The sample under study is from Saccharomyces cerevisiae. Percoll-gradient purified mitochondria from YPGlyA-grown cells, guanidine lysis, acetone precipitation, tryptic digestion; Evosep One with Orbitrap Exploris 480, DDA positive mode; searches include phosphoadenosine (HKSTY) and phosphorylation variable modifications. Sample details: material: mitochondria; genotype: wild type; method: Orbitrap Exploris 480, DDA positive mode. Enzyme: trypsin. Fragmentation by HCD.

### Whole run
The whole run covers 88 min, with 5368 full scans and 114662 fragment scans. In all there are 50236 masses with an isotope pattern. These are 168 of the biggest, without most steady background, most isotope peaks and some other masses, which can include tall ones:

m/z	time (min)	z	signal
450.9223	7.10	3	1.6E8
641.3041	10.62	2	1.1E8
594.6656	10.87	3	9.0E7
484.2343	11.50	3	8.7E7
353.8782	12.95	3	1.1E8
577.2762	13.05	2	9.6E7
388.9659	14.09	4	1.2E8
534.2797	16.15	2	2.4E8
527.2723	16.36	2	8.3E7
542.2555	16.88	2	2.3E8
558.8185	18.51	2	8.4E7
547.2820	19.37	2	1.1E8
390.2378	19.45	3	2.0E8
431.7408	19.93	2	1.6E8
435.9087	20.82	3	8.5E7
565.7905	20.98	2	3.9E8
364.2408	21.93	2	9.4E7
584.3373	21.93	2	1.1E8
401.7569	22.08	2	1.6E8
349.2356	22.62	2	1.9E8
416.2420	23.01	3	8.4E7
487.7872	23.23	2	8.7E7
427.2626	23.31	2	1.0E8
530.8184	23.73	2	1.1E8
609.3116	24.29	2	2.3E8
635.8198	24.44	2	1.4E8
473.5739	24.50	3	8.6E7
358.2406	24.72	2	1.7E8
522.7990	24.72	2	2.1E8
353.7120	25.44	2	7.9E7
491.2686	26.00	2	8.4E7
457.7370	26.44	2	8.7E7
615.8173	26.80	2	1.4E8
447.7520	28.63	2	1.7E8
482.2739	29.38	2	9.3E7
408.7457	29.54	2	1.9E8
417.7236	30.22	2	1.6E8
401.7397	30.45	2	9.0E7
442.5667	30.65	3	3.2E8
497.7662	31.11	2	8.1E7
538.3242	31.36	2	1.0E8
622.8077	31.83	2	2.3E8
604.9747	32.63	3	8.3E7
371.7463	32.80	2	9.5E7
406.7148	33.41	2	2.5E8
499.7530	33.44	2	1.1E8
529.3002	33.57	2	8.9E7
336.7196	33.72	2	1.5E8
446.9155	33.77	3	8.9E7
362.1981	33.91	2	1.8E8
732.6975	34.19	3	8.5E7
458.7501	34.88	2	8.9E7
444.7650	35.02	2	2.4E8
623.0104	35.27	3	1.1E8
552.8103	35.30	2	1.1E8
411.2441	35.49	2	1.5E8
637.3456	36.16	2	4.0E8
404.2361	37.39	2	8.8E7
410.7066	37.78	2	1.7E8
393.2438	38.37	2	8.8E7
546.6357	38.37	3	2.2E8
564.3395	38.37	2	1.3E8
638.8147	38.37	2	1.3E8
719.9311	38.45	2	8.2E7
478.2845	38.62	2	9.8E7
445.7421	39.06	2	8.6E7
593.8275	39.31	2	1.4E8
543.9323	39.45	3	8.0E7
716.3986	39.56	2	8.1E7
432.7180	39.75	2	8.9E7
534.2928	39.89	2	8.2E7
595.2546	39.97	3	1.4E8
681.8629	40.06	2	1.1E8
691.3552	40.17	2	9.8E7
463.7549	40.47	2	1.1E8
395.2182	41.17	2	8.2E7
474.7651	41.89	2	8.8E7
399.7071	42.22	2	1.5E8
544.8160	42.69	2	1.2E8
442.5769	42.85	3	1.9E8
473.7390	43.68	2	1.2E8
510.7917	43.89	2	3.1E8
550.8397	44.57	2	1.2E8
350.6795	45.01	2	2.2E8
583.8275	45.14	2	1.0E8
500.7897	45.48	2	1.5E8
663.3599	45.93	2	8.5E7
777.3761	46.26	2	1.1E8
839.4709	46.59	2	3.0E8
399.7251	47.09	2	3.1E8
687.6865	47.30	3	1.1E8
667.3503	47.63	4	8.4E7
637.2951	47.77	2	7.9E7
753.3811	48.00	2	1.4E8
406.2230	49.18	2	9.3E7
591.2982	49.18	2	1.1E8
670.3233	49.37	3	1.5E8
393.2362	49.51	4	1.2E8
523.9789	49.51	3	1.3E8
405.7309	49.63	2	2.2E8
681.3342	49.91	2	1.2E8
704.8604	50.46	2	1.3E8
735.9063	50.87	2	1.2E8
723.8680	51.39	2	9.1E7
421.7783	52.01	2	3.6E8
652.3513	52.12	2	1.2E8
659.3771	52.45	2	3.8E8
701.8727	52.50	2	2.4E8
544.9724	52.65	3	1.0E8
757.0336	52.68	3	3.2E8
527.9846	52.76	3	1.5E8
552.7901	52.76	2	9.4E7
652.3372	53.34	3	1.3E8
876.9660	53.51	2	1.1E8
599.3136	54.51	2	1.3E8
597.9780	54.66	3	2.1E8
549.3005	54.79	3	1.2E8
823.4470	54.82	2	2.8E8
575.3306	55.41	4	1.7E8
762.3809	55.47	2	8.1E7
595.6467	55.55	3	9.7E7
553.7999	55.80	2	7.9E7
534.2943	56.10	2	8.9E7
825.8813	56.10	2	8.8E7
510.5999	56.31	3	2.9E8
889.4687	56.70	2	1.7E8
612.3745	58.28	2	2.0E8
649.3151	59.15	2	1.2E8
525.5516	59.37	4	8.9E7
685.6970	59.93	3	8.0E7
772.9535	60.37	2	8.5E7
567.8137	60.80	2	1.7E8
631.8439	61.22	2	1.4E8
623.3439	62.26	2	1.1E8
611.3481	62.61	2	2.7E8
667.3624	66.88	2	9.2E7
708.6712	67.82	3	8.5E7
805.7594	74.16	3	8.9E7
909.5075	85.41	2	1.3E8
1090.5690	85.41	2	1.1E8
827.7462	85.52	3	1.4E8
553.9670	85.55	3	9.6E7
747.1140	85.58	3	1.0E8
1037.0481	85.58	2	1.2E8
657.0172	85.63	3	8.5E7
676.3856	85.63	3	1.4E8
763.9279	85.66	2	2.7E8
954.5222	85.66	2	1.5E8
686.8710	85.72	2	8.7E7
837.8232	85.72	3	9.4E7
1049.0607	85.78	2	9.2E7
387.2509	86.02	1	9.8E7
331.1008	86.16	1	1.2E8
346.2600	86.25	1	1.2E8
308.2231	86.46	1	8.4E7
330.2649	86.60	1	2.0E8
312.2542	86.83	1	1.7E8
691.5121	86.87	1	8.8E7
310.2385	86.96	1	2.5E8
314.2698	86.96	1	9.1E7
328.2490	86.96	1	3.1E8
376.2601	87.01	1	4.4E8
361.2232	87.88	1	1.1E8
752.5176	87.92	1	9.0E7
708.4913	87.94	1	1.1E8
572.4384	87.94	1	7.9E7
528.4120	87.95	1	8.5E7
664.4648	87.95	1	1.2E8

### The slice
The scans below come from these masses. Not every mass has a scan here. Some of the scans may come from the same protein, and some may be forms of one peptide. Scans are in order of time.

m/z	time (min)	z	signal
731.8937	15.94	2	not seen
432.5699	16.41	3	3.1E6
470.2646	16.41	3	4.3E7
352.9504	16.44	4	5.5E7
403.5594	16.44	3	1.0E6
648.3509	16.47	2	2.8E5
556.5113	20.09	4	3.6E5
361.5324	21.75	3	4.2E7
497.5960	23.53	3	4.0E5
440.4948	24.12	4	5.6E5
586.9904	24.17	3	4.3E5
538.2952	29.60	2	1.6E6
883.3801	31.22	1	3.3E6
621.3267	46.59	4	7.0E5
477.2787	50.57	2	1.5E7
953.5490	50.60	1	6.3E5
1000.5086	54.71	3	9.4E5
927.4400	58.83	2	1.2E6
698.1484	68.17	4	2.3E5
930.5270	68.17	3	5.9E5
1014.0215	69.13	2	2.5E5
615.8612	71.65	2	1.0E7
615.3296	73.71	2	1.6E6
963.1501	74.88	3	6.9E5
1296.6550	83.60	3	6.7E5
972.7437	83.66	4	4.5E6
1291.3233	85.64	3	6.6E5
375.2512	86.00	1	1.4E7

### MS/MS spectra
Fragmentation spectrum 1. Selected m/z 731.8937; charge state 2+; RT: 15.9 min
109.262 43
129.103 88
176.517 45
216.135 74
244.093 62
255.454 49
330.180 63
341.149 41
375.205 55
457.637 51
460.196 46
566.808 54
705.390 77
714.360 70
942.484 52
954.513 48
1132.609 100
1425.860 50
What each peak is:
| m/z | ion |
|---|---|
| 1132.61 | y10 |
| 566.81 | y10^2+ |
| 216.14 | b2 |
| 330.18 | b3 |
| 129.10 | y1-H2O |
Leading candidate: SKNPQTTPVNFTK with an M+1 precursor
Confidence: fairly confident
Protein: Glycerol-3-phosphate O-acyltransferase 2 (GPT2, P36148)

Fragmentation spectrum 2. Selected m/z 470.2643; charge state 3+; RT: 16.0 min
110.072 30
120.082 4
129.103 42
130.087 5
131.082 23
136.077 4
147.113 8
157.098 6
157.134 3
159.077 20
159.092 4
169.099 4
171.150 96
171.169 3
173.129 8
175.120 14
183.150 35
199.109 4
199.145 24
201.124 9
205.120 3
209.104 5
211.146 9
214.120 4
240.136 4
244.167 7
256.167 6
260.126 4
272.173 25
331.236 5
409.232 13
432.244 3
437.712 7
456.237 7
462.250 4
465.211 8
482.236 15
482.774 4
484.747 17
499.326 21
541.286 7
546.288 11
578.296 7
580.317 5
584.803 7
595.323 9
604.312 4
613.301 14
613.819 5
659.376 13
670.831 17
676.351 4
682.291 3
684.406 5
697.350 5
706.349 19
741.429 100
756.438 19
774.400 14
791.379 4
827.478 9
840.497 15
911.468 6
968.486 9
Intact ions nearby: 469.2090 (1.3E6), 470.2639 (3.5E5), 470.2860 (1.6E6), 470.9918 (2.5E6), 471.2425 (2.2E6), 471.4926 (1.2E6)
What each peak is:
| m/z | ion |
|---|---|
| 147.11 | y1 |
| 756.44 | y7 |
| 827.48 | y8 |
| 482.77 | y9^2+ |
| 201.12 | b2 |
| 129.10 | y1-H2O |
| 130.09 | y1-NH3 |
| 173.13 | a2 |
| 110.07 | imm(H) |
Leading candidate: LSIMHAPSARPTK
Confidence: fairly confident
Protein: Acetyl-CoA hydrolase (ACH1, P32316)

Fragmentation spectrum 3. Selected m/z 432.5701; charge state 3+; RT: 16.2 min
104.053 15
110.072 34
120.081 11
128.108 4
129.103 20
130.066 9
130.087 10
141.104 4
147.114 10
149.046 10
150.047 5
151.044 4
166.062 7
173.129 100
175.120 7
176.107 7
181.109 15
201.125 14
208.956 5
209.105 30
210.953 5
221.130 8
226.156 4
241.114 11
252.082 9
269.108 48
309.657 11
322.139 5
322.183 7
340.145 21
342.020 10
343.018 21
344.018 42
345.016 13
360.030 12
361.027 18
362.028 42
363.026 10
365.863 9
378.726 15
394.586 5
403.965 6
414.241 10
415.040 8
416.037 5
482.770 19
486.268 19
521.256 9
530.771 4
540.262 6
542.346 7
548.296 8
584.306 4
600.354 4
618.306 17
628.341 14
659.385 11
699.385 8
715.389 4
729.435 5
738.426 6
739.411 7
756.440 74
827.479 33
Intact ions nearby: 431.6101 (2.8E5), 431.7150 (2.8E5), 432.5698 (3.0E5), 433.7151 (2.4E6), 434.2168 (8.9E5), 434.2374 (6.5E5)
Compared with scan 2, this peptide measures about 113.08 Da lighter. The two peak together, so the shorter may have broken off the longer in the ion source. Shared peaks include scan 2's y1, y7, y8 and y9^2+.
What each peak is:
| m/z | ion |
|---|---|
| 147.11 | y1 |
| 659.39 | y6 |
| 756.44 | y7 |
| 378.73 | y7^2+ |
| 827.48 | y8 |
| 414.24 | y8^2+ |
| 482.77 | y9^2+ |
| 322.18 | y9^3+ |
| 548.30 | y10^2+ |
| 365.86 | y10^3+ |
| 201.13 | b2 |
| 540.26 | b5 |
| 129.10 | y1-H2O |
| 130.09 | y1-NH3 |
| 738.43 | y7-H2O |
| 739.41 | y7-NH3 |
| 173.13 | a2 |
| 340.15 | internal MHA |
| 104.05 | imm(M) |
| 110.07 | imm(H) |
Leading candidate: SIMHAPSARPTK
Confidence: confident
Protein: Acetyl-CoA hydrolase (ACH1, P32316)

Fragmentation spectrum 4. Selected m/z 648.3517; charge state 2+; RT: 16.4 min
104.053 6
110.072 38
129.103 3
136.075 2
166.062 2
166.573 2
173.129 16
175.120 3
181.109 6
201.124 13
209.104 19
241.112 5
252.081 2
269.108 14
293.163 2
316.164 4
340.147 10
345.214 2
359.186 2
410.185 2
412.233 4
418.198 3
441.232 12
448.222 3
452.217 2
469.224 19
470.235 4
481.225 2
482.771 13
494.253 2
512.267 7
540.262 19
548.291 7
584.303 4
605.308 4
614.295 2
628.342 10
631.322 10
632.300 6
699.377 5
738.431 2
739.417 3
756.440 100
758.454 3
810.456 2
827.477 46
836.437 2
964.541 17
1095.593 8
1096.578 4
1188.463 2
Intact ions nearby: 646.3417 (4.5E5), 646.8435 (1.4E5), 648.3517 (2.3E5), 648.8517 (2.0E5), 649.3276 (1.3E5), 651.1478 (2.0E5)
Same neutral mass as scan 3, at another charge and at about the same time. The peaks in common include scan 3's b2, b5, y7, y8, y9^2+ and y10^2+.
What each peak is:
| m/z | ion |
|---|---|
| 345.21 | y3 |
| 756.44 | y7 |
| 827.48 | y8 |
| 964.54 | y9 |
| 482.77 | y9^2+ |
| 548.29 | y10^2+ |
| 201.12 | b2 |
| 469.22 | b4 |
| 540.26 | b5 |
| 129.10 | y1-H2O |
| 738.43 | y7-H2O |
| 739.42 | y7-NH3 |
| 810.46 | y8-NH3 |
| 173.13 | a2 |
| 441.23 | a4 |
| 512.27 | a5 |
| 181.11 | internal HA-CO |
| 209.10 | internal HA |
| 241.11 | internal MH-CO |
| 269.11 | internal MH |
| 340.15 | internal MHA |
| 412.23 | internal PSAR |
| 104.05 | imm(M) |
| 110.07 | imm(H) |
Leading candidate: SIMHAPSARPTK
Confidence: fairly confident
Protein: Acetyl-CoA hydrolase (ACH1, P32316)

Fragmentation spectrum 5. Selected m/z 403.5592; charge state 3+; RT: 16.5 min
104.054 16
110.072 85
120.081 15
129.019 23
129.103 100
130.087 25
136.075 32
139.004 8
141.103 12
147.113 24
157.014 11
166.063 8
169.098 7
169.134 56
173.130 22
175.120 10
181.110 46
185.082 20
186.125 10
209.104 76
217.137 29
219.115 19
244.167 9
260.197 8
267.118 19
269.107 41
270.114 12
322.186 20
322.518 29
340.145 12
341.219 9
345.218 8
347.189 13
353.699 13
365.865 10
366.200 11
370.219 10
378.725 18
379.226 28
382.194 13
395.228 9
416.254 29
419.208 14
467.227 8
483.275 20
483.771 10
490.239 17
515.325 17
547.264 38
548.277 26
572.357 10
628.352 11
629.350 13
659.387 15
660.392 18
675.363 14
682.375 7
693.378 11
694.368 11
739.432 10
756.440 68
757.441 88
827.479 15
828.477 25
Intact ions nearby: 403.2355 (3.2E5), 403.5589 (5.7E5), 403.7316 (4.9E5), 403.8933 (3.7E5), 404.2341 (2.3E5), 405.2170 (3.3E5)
Relative to scan 3, the neutral mass is about 87.03 Da lighter. The two peak together, so the shorter may have broken off the longer in the ion source. The peaks in common include scan 3's y1, y6, y7, y7^2+, y8, y9^3+ and y10^3+.
What each peak is:
| m/z | ion |
|---|---|
| 147.11 | y1 |
| 345.22 | y3 |
| 572.36 | y5 |
| 659.39 | y6 |
| 756.44 | y7 |
| 378.73 | y7^2+ |
| 827.48 | y8 |
| 322.19 | y9^3+ |
| 365.87 | y10^3+ |
| 382.19 | b3 |
| 129.10 | y1-H2O |
| 130.09 | y1-NH3 |
| 217.14 | a2 |
| 340.15 | internal MHA |
| 104.05 | imm(M) |
| 110.07 | imm(H) |
| 366.20 | y10^3+ iso1 |
Leading candidate: IMHAPSARPTK
Confidence: confident
Protein: Acetyl-CoA hydrolase (ACH1, P32316)

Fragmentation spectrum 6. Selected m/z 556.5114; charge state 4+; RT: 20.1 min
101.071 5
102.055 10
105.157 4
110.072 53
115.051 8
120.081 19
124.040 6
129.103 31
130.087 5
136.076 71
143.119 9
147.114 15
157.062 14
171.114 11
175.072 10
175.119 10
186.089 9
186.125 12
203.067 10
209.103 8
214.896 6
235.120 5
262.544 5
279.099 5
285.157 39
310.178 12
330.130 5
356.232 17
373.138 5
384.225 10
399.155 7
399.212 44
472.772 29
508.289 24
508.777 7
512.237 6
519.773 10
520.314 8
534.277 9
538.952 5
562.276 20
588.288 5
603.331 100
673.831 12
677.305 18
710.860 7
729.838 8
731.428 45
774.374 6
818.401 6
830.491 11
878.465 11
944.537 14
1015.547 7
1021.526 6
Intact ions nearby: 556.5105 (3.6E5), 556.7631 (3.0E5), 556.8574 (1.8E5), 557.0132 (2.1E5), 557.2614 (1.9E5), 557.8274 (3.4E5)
What each peak is:
| m/z | ion |
|---|---|
| 147.11 | y1 |
| 310.18 | y2 |
| 520.31 | y4 |
| 878.47 | y7 |
| 673.83 | y11^2+ |
| 399.21 | b4 |
| 562.28 | b5 |
| 677.31 | b6 |
| 129.10 | y1-H2O |
| 130.09 | y1-NH3 |
| 729.84 | y12-NH3^2+ |
| 330.13 | internal AEE |
| 102.06 | imm(E) |
| 110.07 | imm(H) |
| 136.08 | imm(Y) |
Leading candidate: RGANYDAEEMAHDDKPLYK
Confidence: fairly confident
Protein: High-affinity hexose transporter HXT6 (HXT6, P39003)

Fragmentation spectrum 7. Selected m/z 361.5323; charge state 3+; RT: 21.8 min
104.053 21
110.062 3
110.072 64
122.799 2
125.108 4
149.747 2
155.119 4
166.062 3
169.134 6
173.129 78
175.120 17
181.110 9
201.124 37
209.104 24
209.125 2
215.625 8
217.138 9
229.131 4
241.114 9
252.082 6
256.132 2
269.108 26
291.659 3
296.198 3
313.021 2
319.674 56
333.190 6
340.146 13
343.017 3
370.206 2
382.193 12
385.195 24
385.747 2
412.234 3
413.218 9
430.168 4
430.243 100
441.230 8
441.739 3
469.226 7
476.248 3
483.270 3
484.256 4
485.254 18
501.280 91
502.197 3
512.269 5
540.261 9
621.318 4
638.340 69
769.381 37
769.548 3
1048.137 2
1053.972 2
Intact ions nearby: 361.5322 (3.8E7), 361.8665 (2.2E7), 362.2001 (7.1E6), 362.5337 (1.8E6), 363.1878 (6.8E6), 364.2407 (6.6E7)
Relative to scan 2, this peptide measures about 326.20 Da lighter. Recurring here: that scan's b2. Shifted by that mass, divided by the ion's charge: scan 2's y7 to 430.24 (y4 here), y8 to 501.28 (y5 here), y9^2+ to 319.67 (y6^2+ here).
What each peak is:
| m/z | ion |
|---|---|
| 175.12 | y1 |
| 333.19 | y3 |
| 430.24 | y4 |
| 215.63 | y4^2+ |
| 501.28 | y5 |
| 638.34 | y6 |
| 319.67 | y6^2+ |
| 769.38 | y7 |
| 385.20 | y7^2+ |
| 441.74 | y8^2+ |
| 485.25 | y9^2+ |
| 201.12 | b2 |
| 291.66 | b5^2+ |
| 229.13 | y2-NH3 |
| 412.23 | y4-H2O |
| 413.22 | y4-NH3 |
| 483.27 | y5-H2O |
| 484.26 | y5-NH3 |
| 621.32 | y6-NH3 |
| 476.25 | y9-H2O^2+ |
| 296.20 | b3-H2O |
| 173.13 | a2 |
| 181.11 | internal HA-CO |
| 209.10 | internal HA |
| 241.11 | internal MH-CO |
| 256.13 | internal APS |
| 269.11 | internal MH |
| 340.15 | internal MHA |
| 382.19 | internal IMH |
| 469.23 | internal SIMH |
| 104.05 | imm(M) |
| 110.07 | imm(H) |
Leading candidate: LSIMHAPSAR
Confidence: confident
Protein: Acetyl-CoA hydrolase (ACH1, P32316)

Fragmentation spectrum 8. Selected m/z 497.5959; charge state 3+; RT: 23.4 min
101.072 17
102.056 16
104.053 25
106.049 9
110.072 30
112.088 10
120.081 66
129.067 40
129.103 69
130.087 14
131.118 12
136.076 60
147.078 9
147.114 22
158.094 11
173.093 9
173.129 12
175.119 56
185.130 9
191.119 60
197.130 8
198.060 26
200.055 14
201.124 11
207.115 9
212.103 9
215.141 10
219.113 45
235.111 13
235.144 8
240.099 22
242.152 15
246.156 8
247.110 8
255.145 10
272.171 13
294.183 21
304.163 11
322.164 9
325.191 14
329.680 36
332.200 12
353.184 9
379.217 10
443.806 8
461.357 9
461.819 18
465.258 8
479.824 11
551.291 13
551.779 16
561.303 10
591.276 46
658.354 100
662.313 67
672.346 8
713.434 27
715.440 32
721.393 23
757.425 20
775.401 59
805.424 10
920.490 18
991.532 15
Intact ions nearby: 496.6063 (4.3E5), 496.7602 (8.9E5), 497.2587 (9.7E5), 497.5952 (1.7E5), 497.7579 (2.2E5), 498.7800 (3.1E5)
What each peak is:
| m/z | ion |
|---|---|
| 175.12 | y1 |
| 304.16 | y2 |
| 561.30 | y4 |
| 658.35 | y5 |
| 329.68 | y5^2+ |
| 757.43 | y6 |
| 379.22 | y6^2+ |
| 920.49 | y7 |
| 991.53 | y8 |
| 158.09 | y1-NH3 |
| 551.29 | y9-H2O^2+ |
| 551.78 | y9-NH3^2+ |
| 672.35 | y11-NH3^2+ |
| 240.10 | b2-H2O |
| 353.18 | b3-H2O |
| 102.06 | a1 |
| 101.07 | imm(Q) |
| 112.09 | imm(R-NH3) |
| 136.08 | imm(Y) |
Leading candidate: EQIQAYVPKEER with an M+1 precursor
Confidence: confident
Protein: Protein SCO2, mitochondrial (SCO2, P38072)

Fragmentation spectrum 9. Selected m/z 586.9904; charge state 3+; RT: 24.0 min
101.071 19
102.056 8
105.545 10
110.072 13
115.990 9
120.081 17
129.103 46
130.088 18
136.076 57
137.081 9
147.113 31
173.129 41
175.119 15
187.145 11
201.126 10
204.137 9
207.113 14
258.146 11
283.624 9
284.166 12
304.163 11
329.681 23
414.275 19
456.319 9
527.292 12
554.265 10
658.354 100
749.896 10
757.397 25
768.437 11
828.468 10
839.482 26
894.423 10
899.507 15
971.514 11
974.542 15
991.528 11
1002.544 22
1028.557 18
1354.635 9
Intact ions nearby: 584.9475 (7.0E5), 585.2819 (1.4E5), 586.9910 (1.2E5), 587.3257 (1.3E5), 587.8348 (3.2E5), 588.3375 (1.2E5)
What each peak is:
| m/z | ion |
|---|---|
| 175.12 | y1 |
| 304.16 | y2 |
| 658.35 | y5 |
| 329.68 | y5^2+ |
| 991.53 | y8 |
| 527.29 | b4 |
| 768.44 | b6 |
| 839.48 | b7 |
| 1002.54 | b8 |
| 974.54 | a8 |
| 101.07 | imm(Q) |
| 102.06 | imm(E) |
| 136.08 | imm(Y) |
| 137.08 | imm(Y) iso1 |
Leading candidate: IREQIQAYVPKEER
Confidence: confident
Protein: Protein SCO2, mitochondrial (SCO2, P38072)

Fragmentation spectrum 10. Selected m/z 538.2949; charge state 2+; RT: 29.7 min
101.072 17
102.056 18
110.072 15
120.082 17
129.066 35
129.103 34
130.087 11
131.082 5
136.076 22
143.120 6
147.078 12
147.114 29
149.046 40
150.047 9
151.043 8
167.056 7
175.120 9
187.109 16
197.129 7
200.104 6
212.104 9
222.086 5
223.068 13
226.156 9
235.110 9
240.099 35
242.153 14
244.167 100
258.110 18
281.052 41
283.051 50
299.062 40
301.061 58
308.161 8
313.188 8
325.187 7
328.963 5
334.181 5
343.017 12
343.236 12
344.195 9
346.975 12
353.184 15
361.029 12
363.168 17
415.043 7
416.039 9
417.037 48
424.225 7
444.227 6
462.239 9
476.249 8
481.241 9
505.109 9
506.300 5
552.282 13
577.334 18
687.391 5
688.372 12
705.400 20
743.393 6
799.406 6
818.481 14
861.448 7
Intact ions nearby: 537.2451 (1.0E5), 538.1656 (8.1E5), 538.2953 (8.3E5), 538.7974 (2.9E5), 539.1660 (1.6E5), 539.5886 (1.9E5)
What each peak is:
| m/z | ion |
|---|---|
| 147.11 | y1 |
| 244.17 | y2 |
| 343.24 | y3 |
| 506.30 | y4 |
| 577.33 | y5 |
| 705.40 | y6 |
| 818.48 | y7 |
| 258.11 | b2 |
| 129.10 | y1-H2O |
| 130.09 | y1-NH3 |
| 226.16 | y2-H2O |
| 688.37 | y6-NH3 |
| 240.10 | b2-H2O |
| 353.18 | b3-H2O |
| 481.24 | b4-H2O |
| 552.28 | b5-H2O |
| 102.06 | a1 |
| 313.19 | internal IQA |
| 363.17 | internal QAY |
| 462.24 | internal QAYV |
| 101.07 | imm(Q) |
| 136.08 | imm(Y) |
Leading candidate: EQIQAYVPK
Confidence: confident
Protein: Protein SCO2, mitochondrial (SCO2, P38072)

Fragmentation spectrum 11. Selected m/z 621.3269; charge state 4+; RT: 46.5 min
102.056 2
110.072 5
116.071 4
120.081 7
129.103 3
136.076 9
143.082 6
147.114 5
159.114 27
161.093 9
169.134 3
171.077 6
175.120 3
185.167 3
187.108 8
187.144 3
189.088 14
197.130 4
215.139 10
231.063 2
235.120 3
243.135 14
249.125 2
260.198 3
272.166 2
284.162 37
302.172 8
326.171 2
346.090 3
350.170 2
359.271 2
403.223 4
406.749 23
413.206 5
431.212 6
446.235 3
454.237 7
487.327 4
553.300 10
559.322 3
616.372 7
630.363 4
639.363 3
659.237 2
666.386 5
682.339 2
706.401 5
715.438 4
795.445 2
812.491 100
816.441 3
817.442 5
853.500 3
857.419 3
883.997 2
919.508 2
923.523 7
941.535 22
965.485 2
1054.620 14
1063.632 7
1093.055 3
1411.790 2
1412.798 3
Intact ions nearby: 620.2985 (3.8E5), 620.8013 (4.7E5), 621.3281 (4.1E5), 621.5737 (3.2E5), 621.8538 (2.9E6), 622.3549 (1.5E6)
What each peak is: none made
Leading candidate: no reliable match

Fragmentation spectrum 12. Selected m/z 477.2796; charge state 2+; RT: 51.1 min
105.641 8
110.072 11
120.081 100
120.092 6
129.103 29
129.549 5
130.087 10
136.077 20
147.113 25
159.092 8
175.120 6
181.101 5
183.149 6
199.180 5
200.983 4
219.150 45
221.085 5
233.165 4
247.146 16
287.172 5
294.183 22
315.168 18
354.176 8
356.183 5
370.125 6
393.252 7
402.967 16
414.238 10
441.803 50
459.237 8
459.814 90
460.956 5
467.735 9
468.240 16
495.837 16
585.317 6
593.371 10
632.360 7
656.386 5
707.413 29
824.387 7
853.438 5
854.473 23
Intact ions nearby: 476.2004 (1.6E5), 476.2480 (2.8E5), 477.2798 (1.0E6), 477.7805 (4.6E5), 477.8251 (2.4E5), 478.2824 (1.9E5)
What each peak is:
| m/z | ion |
|---|---|
| 147.11 | y1 |
| 294.18 | y2 |
| 393.25 | y3 |
| 593.37 | y5 |
| 707.41 | y6 |
| 854.47 | y7 |
| 247.15 | b2 |
| 129.10 | y1-H2O |
| 130.09 | y1-NH3 |
| 219.15 | a2 |
| 315.17 | internal NSL |
| 414.24 | internal NSLV |
| 120.08 | imm(F) |
Leading candidate: VFNSLVFK
Confidence: confident
Protein: Ribosome-recycling factor, mitochondrial (RRF1, P38771)

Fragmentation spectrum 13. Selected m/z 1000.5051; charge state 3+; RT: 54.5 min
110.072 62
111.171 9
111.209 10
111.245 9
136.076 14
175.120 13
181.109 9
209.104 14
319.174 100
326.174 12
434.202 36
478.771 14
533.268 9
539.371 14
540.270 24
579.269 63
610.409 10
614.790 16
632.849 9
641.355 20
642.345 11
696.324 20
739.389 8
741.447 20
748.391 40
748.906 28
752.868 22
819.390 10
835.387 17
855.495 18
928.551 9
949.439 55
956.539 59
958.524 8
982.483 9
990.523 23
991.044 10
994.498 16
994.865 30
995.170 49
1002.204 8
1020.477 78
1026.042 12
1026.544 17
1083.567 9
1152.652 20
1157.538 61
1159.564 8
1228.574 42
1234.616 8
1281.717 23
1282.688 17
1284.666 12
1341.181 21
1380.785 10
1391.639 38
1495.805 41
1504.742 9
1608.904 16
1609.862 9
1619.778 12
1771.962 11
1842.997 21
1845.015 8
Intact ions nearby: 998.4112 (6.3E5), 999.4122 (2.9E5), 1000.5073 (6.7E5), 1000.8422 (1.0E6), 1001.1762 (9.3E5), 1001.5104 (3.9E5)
What each peak is:
| m/z | ion |
|---|---|
| 175.12 | y1 |
| 319.17 | y3 |
| 434.20 | y4 |
| 533.27 | y5 |
| 835.39 | y8 |
| 949.44 | y9 |
| 1020.48 | y10 |
| 1157.54 | y11 |
| 579.27 | y11^2+ |
| 1228.57 | y12 |
| 614.79 | y12^2+ |
| 1391.64 | y13 |
| 696.32 | y13^2+ |
| 1504.74 | y14 |
| 752.87 | y14^2+ |
| 1619.78 | y15 |
| 539.37 | b5 |
| 610.41 | b6 |
| 741.45 | b7 |
| 855.50 | b8 |
| 956.54 | b9 |
| 478.77 | b9^2+ |
| 1152.65 | b11 |
| 1281.72 | b12 |
| 641.36 | b12^2+ |
| 1380.79 | b13 |
| 1495.81 | b14 |
| 1608.90 | b15 |
| 1771.96 | b16 |
| 1843.00 | b17 |
| 990.52 | b18^2+ |
| 1026.04 | b19^2+ |
| 1341.18 | b25^2+ |
| 632.85 | b12-NH3^2+ |
| 739.39 | b14-H2O^2+ |
| 928.55 | a9 |
| 994.50 | precursor-H2O^3+ |
| 181.11 | internal AH-CO |
| 209.10 | internal AH |
| 326.17 | internal PVE |
| 540.27 | internal PVEVD |
| 110.07 | imm(H) |
| 136.08 | imm(Y) |
| 1026.54 | b19^2+ iso1 |
Leading candidate: RLGVIAMNTPVEVDIYAHANSTNVN(deam)GSR
Confidence: confident
Protein: Acetyl-CoA hydrolase (ACH1, P32316)

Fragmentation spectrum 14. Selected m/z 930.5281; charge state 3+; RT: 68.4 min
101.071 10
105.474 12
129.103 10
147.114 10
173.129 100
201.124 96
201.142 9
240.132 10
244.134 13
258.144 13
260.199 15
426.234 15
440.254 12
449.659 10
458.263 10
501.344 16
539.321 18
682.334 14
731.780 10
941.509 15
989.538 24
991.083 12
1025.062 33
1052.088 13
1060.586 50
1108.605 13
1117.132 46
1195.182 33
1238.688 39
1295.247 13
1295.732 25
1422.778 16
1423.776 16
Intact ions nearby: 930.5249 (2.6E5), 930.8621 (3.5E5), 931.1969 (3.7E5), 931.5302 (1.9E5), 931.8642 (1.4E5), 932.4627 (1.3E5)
What each peak is:
| m/z | ion |
|---|---|
| 147.11 | y1 |
| 260.20 | y2 |
| 501.34 | y4 |
| 941.51 | y8 |
| 1422.78 | y12 |
| 989.54 | y17^2+ |
| 1025.06 | y18^2+ |
| 1060.59 | y19^2+ |
| 1117.13 | y20^2+ |
| 1195.18 | y22^2+ |
| 1238.69 | y23^2+ |
| 1295.25 | y24^2+ |
| 201.12 | b2 |
| 458.26 | b5 |
| 129.10 | y1-H2O |
| 1052.09 | y19-NH3^2+ |
| 1108.61 | y20-NH3^2+ |
| 440.25 | b5-H2O |
| 539.32 | b6-H2O |
| 173.13 | a2 |
| 258.14 | internal ISG |
| 426.23 | internal NLTP |
| 101.07 | imm(Q) |
| 1423.78 | y12 iso1 |
Leading candidate: TVISGVLAANLNLTPERVPNNDLQLK
Confidence: confident
Protein: Ribosome-recycling factor, mitochondrial (RRF1, P38771)

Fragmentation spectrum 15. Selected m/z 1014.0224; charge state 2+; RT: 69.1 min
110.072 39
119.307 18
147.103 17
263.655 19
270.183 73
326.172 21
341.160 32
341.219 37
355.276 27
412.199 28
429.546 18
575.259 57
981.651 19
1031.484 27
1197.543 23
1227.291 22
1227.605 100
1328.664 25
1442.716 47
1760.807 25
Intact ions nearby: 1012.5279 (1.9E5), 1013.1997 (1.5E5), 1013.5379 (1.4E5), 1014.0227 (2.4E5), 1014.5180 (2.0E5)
What each peak is:
| m/z | ion |
|---|---|
| 341.16 | y3 |
| 412.20 | y4 |
| 575.26 | y5 |
| 1031.48 | y9 |
| 1227.61 | y11 |
| 1328.66 | y12 |
| 1442.72 | y13 |
| 270.18 | b3 |
| 326.17 | internal PVE |
| 341.22 | internal GVIA |
| 110.07 | imm(H) |
Leading candidate: LGVIAMNTPVEVDIYAHAN
Confidence: fairly confident
Protein: Acetyl-CoA hydrolase (ACH1, P32316)

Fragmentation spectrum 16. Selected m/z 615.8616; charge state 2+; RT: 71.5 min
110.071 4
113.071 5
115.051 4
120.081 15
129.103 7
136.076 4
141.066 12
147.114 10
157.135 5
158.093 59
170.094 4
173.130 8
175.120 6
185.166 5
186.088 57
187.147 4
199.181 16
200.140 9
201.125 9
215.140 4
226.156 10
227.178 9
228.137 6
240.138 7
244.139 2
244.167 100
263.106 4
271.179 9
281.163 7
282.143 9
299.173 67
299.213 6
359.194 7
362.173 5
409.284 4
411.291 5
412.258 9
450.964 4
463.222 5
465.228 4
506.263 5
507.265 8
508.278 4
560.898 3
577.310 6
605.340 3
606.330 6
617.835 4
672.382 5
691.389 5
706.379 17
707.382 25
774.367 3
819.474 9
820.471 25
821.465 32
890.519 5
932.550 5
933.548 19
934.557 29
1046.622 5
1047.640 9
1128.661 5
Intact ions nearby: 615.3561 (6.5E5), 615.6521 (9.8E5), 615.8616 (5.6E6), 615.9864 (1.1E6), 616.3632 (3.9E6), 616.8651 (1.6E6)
What each peak is:
| m/z | ion |
|---|---|
| 147.11 | y1 |
| 244.17 | y2 |
| 359.19 | y3 |
| 506.26 | y4 |
| 706.38 | y6 |
| 819.47 | y7 |
| 932.55 | y8 |
| 186.09 | b2 |
| 299.17 | b3 |
| 412.26 | b4 |
| 129.10 | y1-H2O |
| 226.16 | y2-H2O |
| 281.16 | b3-H2O |
| 282.14 | b3-NH3 |
| 158.09 | a2 |
| 271.18 | a3 |
| 173.13 | internal TV-CO |
| 187.15 | internal IT-CO |
| 199.18 | internal LL-CO |
| 201.13 | internal TV |
| 215.14 | internal IT |
| 227.18 | internal LL |
| 263.11 | internal FD |
| 362.17 | internal VFD |
| 463.22 | internal TVFD |
| 120.08 | imm(F) |
Leading candidate: NALLITVFDPK
Confidence: confident
Protein: Ribosome-recycling factor, mitochondrial (RRF1, P38771)

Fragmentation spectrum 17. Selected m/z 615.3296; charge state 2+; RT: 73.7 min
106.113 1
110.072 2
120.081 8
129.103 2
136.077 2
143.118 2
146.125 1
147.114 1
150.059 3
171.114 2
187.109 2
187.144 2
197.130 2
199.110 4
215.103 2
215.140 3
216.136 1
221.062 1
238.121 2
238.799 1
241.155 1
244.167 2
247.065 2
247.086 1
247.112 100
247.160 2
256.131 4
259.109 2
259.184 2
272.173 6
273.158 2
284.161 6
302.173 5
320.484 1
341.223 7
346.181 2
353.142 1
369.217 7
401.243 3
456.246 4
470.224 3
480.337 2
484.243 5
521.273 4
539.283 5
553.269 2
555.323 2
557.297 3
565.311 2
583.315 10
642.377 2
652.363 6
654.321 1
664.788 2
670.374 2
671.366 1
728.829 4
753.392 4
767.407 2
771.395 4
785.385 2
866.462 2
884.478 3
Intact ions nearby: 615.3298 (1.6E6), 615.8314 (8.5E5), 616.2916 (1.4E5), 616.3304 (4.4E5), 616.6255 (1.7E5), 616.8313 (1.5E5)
What each peak is:
| m/z | ion |
|---|---|
| 150.06 | y1 |
| 247.11 | y2 |
| 346.18 | y3 |
| 215.10 | b2 |
| 470.22 | b5 |
| 583.32 | b6 |
| 771.40 | b8 |
| 884.48 | b9 |
| 753.39 | b8-H2O |
| 866.46 | b9-H2O |
| 187.11 | a2 |
| 284.16 | a3 |
| 143.12 | internal GI-CO |
| 171.11 | internal GI |
| 187.14 | internal TI-CO |
| 197.13 | internal VP |
| 199.11 | internal PT |
| 215.14 | internal TI |
| 238.12 | internal PTG-H2O |
| 256.13 | internal PTG |
| 302.17 | internal IST |
| 369.22 | internal PTGI |
| 401.24 | internal STIV |
| 456.25 | internal PTGIS |
| 557.30 | internal PTGIST |
Leading candidate: VDPTGISTIVPM
Confidence: confident
Protein: Acetyl-CoA hydrolase (ACH1, P32316)

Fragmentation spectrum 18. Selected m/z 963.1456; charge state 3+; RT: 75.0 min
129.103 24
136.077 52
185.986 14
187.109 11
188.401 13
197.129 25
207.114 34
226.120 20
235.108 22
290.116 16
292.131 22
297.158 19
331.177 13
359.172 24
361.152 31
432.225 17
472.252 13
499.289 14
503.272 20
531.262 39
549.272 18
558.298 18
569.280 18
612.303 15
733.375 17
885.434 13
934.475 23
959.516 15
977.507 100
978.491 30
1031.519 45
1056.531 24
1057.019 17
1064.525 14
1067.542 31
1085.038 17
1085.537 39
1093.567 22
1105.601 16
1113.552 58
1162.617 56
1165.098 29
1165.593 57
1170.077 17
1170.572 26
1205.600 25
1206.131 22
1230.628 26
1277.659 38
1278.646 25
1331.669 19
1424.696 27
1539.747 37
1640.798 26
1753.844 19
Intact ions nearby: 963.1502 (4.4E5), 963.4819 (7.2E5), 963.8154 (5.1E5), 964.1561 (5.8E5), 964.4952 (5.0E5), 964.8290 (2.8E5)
What each peak is:
| m/z | ion |
|---|---|
| 733.38 | y6 |
| 977.51 | y8 |
| 1105.60 | y9 |
| 1162.62 | y10 |
| 1277.66 | y11 |
| 1424.70 | y12 |
| 1539.75 | y13 |
| 1640.80 | y14 |
| 1753.84 | y15 |
| 934.48 | y16^2+ |
| 1056.53 | y18^2+ |
| 1085.04 | y19^2+ |
| 1113.55 | y20^2+ |
| 1170.08 | y21^2+ |
| 1205.60 | y22^2+ |
| 235.11 | b2 |
| 292.13 | b3 |
| 549.27 | b6 |
| 129.10 | y1-H2O |
| 361.15 | b4-H2O |
| 531.26 | b6-H2O |
| 1230.63 | b13-NH3 |
| 1331.67 | b14-NH3 |
| 207.11 | a2 |
| 187.11 | internal SV |
| 359.17 | internal PFN |
| 136.08 | imm(Y) |
| 1085.54 | y19^2+ iso1 |
| 1170.57 | y21^2+ iso1 |
Leading candidate: AYGSVALGGPFNLTDFN(deam)GKPFTEENLK
Confidence: confident
Protein: Protein SCO2, mitochondrial (SCO2, P38072)

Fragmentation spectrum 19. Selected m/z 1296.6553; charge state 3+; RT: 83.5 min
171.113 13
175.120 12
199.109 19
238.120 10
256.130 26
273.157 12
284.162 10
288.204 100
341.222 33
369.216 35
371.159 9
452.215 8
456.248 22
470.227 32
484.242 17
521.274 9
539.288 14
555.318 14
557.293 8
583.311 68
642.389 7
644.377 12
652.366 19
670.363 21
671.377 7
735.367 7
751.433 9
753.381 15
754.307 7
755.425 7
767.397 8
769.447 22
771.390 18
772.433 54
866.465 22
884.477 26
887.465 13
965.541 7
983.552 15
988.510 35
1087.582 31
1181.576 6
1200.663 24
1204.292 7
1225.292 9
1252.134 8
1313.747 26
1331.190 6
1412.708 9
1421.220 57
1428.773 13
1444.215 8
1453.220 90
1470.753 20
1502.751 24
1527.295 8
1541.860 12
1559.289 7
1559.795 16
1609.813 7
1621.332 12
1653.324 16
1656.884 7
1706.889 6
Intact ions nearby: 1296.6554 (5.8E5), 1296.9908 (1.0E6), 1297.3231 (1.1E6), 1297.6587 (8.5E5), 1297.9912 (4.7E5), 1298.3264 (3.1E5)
Relative to scan 17, the neutral mass is about 2658.30 Da heavier. Recurring here: that scan's b5, b6, b8 and b9.
What each peak is:
| m/z | ion |
|---|---|
| 175.12 | y1 |
| 288.20 | y2 |
| 644.38 | y6 |
| 772.43 | y7 |
| 887.47 | y8 |
| 988.51 | y9 |
| 1087.58 | y10 |
| 1200.66 | y11 |
| 1313.75 | y12 |
| 1428.77 | y13 |
| 1541.86 | y14 |
| 1656.88 | y15 |
| 1252.13 | y22^2+ |
| 1453.22 | y26^2+ |
| 1502.75 | y27^2+ |
| 1559.29 | y28^2+ |
| 1609.81 | y29^2+ |
| 1653.32 | y30^2+ |
| 1225.29 | y34^3+ |
| 470.23 | b5 |
| 583.31 | b6 |
| 771.39 | b8 |
| 884.48 | b9 |
| 983.55 | b10 |
| 1421.22 | y26-CH4SO^2+ |
| 1444.22 | y26-H2O^2+ |
| 1470.75 | y27-CH4SO^2+ |
| 1527.30 | y28-CH4SO^2+ |
| 1621.33 | y30-CH4SO^2+ |
| 452.22 | b5-H2O |
| 753.38 | b8-H2O |
| 866.47 | b9-H2O |
| 965.54 | b10-H2O |
| 284.16 | a3 |
| 555.32 | a6 |
| 171.11 | internal GI |
| 199.11 | internal PT |
| 238.12 | internal PTG-H2O |
| 256.13 | internal PTG |
| 369.22 | internal PTGI |
| 371.16 | internal DPTG |
| 456.25 | internal PTGIS |
| 557.29 | internal PTGIST |
| 1559.80 | y28^2+ iso1 |
Leading candidate: VDPTGISTIVPM(ox)ASHVDQTEHDLDILVTDQGLADLR
Confidence: confident
Protein: Acetyl-CoA hydrolase (ACH1, P32316)

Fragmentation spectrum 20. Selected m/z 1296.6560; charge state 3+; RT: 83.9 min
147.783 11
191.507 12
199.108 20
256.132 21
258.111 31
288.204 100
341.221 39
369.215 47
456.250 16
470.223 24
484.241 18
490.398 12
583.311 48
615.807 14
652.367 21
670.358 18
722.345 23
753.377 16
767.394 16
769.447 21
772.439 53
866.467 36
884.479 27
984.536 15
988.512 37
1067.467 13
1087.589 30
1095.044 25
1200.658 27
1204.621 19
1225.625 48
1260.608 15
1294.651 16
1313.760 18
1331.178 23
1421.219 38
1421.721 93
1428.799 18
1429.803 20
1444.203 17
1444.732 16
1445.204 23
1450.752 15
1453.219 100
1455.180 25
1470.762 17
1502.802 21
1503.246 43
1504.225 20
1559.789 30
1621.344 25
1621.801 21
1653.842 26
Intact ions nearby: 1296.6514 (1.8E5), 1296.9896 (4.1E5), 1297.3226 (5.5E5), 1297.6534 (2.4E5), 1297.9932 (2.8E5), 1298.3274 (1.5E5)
The same precursor as scan 19 and at about the same time. The peaks in common include that scan's y2, y7, y9, y10, y11, y12, y13 and y26^2+.
What each peak is:
| m/z | ion |
|---|---|
| 288.20 | y2 |
| 772.44 | y7 |
| 988.51 | y9 |
| 1087.59 | y10 |
| 1200.66 | y11 |
| 1313.76 | y12 |
| 1428.80 | y13 |
| 1331.18 | y24^2+ |
| 1453.22 | y26^2+ |
| 470.22 | b5 |
| 583.31 | b6 |
| 670.36 | b7 |
| 884.48 | b9 |
| 1621.80 | b16 |
| 1450.75 | b27^2+ |
| 456.25 | y4-H2O |
| 1421.22 | y26-CH4SO^2+ |
| 1444.20 | y26-H2O^2+ |
| 753.38 | b8-H2O |
| 866.47 | b9-H2O |
| 256.13 | internal PTG |
| 369.22 | internal PTGI |
| 1421.72 | y26-CH4SO^2+ iso1 |
| 1429.80 | y13 iso1 |
Leading candidate: VDPTGISTIVPM(ox)ASHVDQTEHDLDILVTDQGLADLR
Confidence: fairly confident
Protein: Acetyl-CoA hydrolase (ACH1, P32316)

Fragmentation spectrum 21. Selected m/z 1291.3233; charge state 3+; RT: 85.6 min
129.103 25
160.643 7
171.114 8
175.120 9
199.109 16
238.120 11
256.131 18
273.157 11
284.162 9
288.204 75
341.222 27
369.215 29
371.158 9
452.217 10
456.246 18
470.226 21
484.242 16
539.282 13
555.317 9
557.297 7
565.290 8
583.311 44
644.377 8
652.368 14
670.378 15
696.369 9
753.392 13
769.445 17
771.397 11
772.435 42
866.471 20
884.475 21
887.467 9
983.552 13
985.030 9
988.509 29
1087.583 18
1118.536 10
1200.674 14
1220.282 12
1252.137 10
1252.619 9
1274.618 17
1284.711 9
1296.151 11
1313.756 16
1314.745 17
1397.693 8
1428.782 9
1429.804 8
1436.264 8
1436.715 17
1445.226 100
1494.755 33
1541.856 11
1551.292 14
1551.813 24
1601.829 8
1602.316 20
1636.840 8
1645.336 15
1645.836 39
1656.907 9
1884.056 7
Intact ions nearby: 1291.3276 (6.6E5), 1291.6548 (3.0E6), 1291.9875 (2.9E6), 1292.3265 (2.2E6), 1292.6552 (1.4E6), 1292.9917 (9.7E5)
Against scan 19, the neutral mass is about 16.00 Da lighter. Shared peaks include that scan's y9, y10, y11, y12, y13, y14, y15 and y22^2+. Moved by the same mass, divided by the ion's charge: scan 19's y26^2+ to 1445.23, y27^2+ to 1494.76, y28^2+ to 1551.29, y29^2+ to 1601.83, y30^2+ to 1645.34.
What each peak is:
| m/z | ion |
|---|---|
| 175.12 | y1 |
| 288.20 | y2 |
| 644.38 | y6 |
| 772.44 | y7 |
| 887.47 | y8 |
| 988.51 | y9 |
| 1087.58 | y10 |
| 1200.67 | y11 |
| 1313.76 | y12 |
| 1428.78 | y13 |
| 1541.86 | y14 |
| 1656.91 | y15 |
| 1252.14 | y22^2+ |
| 1445.23 | y26^2+ |
| 1494.76 | y27^2+ |
| 1551.29 | y28^2+ |
| 1601.83 | y29^2+ |
| 1645.34 | y30^2+ |
| 470.23 | b5 |
| 583.31 | b6 |
| 771.40 | b8 |
| 884.48 | b9 |
| 983.55 | b10 |
| 1436.72 | y26-NH3^2+ |
| 1636.84 | y30-NH3^2+ |
| 452.22 | b5-H2O |
| 565.29 | b6-H2O |
| 753.39 | b8-H2O |
| 866.47 | b9-H2O |
| 284.16 | a3 |
| 555.32 | a6 |
| 171.11 | internal GI |
| 199.11 | internal PT |
| 238.12 | internal PTG-H2O |
| 256.13 | internal PTG |
| 369.22 | internal PTGI |
| 371.16 | internal DPTG |
| 456.25 | internal PTGIS |
| 557.30 | internal PTGIST |
| 1645.84 | y30^2+ iso1 |
Leading candidate: VDPTGISTIVPMASHVDQTEHDLDILVTDQGLADLR
Confidence: confident
Protein: Acetyl-CoA hydrolase (ACH1, P32316)

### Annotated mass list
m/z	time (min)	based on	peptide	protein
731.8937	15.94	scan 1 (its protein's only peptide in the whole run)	SKNPQTTPVNFTK with an M+1 precursor	GPT2 (rests on one peptide)
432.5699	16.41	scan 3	SIMHAPSARPTK	ACH1
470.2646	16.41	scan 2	LSIMHAPSARPTK	ACH1
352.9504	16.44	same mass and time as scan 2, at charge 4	LSIMHAPSARPTK	ACH1
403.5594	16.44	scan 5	IMHAPSARPTK	ACH1
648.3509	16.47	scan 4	SIMHAPSARPTK	ACH1
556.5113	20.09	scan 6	RGANYDAEEMAHDDKPLYK	HXT6
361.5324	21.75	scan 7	LSIMHAPSAR	ACH1
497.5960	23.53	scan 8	EQIQAYVPKEER with an M+1 precursor	SCO2
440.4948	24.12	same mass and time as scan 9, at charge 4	IREQIQAYVPKEER	SCO2
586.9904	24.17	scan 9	IREQIQAYVPKEER	SCO2
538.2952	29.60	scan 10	EQIQAYVPK	SCO2
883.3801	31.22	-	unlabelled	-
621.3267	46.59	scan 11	unlabelled	-
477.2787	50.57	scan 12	VFNSLVFK	RRF1
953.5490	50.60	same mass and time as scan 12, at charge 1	VFNSLVFK	RRF1
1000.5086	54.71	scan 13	RLGVIAMNTPVEVDIYAHANSTNVN(deam)GSR	ACH1
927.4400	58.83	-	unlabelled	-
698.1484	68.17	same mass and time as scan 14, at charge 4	TVISGVLAANLNLTPERVPNNDLQLK	RRF1
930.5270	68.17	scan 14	TVISGVLAANLNLTPERVPNNDLQLK	RRF1
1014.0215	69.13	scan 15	LGVIAMNTPVEVDIYAHAN	ACH1
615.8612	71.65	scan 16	NALLITVFDPK	RRF1
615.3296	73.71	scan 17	VDPTGISTIVPM	ACH1
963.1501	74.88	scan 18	AYGSVALGGPFNLTDFN(deam)GKPFTEENLK	SCO2
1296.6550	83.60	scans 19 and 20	VDPTGISTIVPM(ox)ASHVDQTEHDLDILVTDQGLADLR	ACH1
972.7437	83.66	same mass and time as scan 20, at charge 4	VDPTGISTIVPM(ox)ASHVDQTEHDLDILVTDQGLADLR	ACH1
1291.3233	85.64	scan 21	VDPTGISTIVPMASHVDQTEHDLDILVTDQGLADLR	ACH1
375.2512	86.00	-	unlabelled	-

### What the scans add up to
- Scans 2, 3, 4, 5, 7, 13, 15, 17, 19, 20 and 21: 8 peptides of Acetyl-CoA hydrolase (ACH1, P32316). These scans cover residues 362-389 and 406-454 of its 526 residues.
- Scans 8, 9, 10 and 18: 4 peptides of Protein SCO2, mitochondrial (SCO2, P38072). These scans cover residues 115-141 and 275-288 of its 301 residues.
- Scans 12, 14 and 16: 3 peptides of Ribosome-recycling factor, mitochondrial (RRF1, P38771). These scans cover residues 82-89, 106-116 and 120-145 of its 230 residues.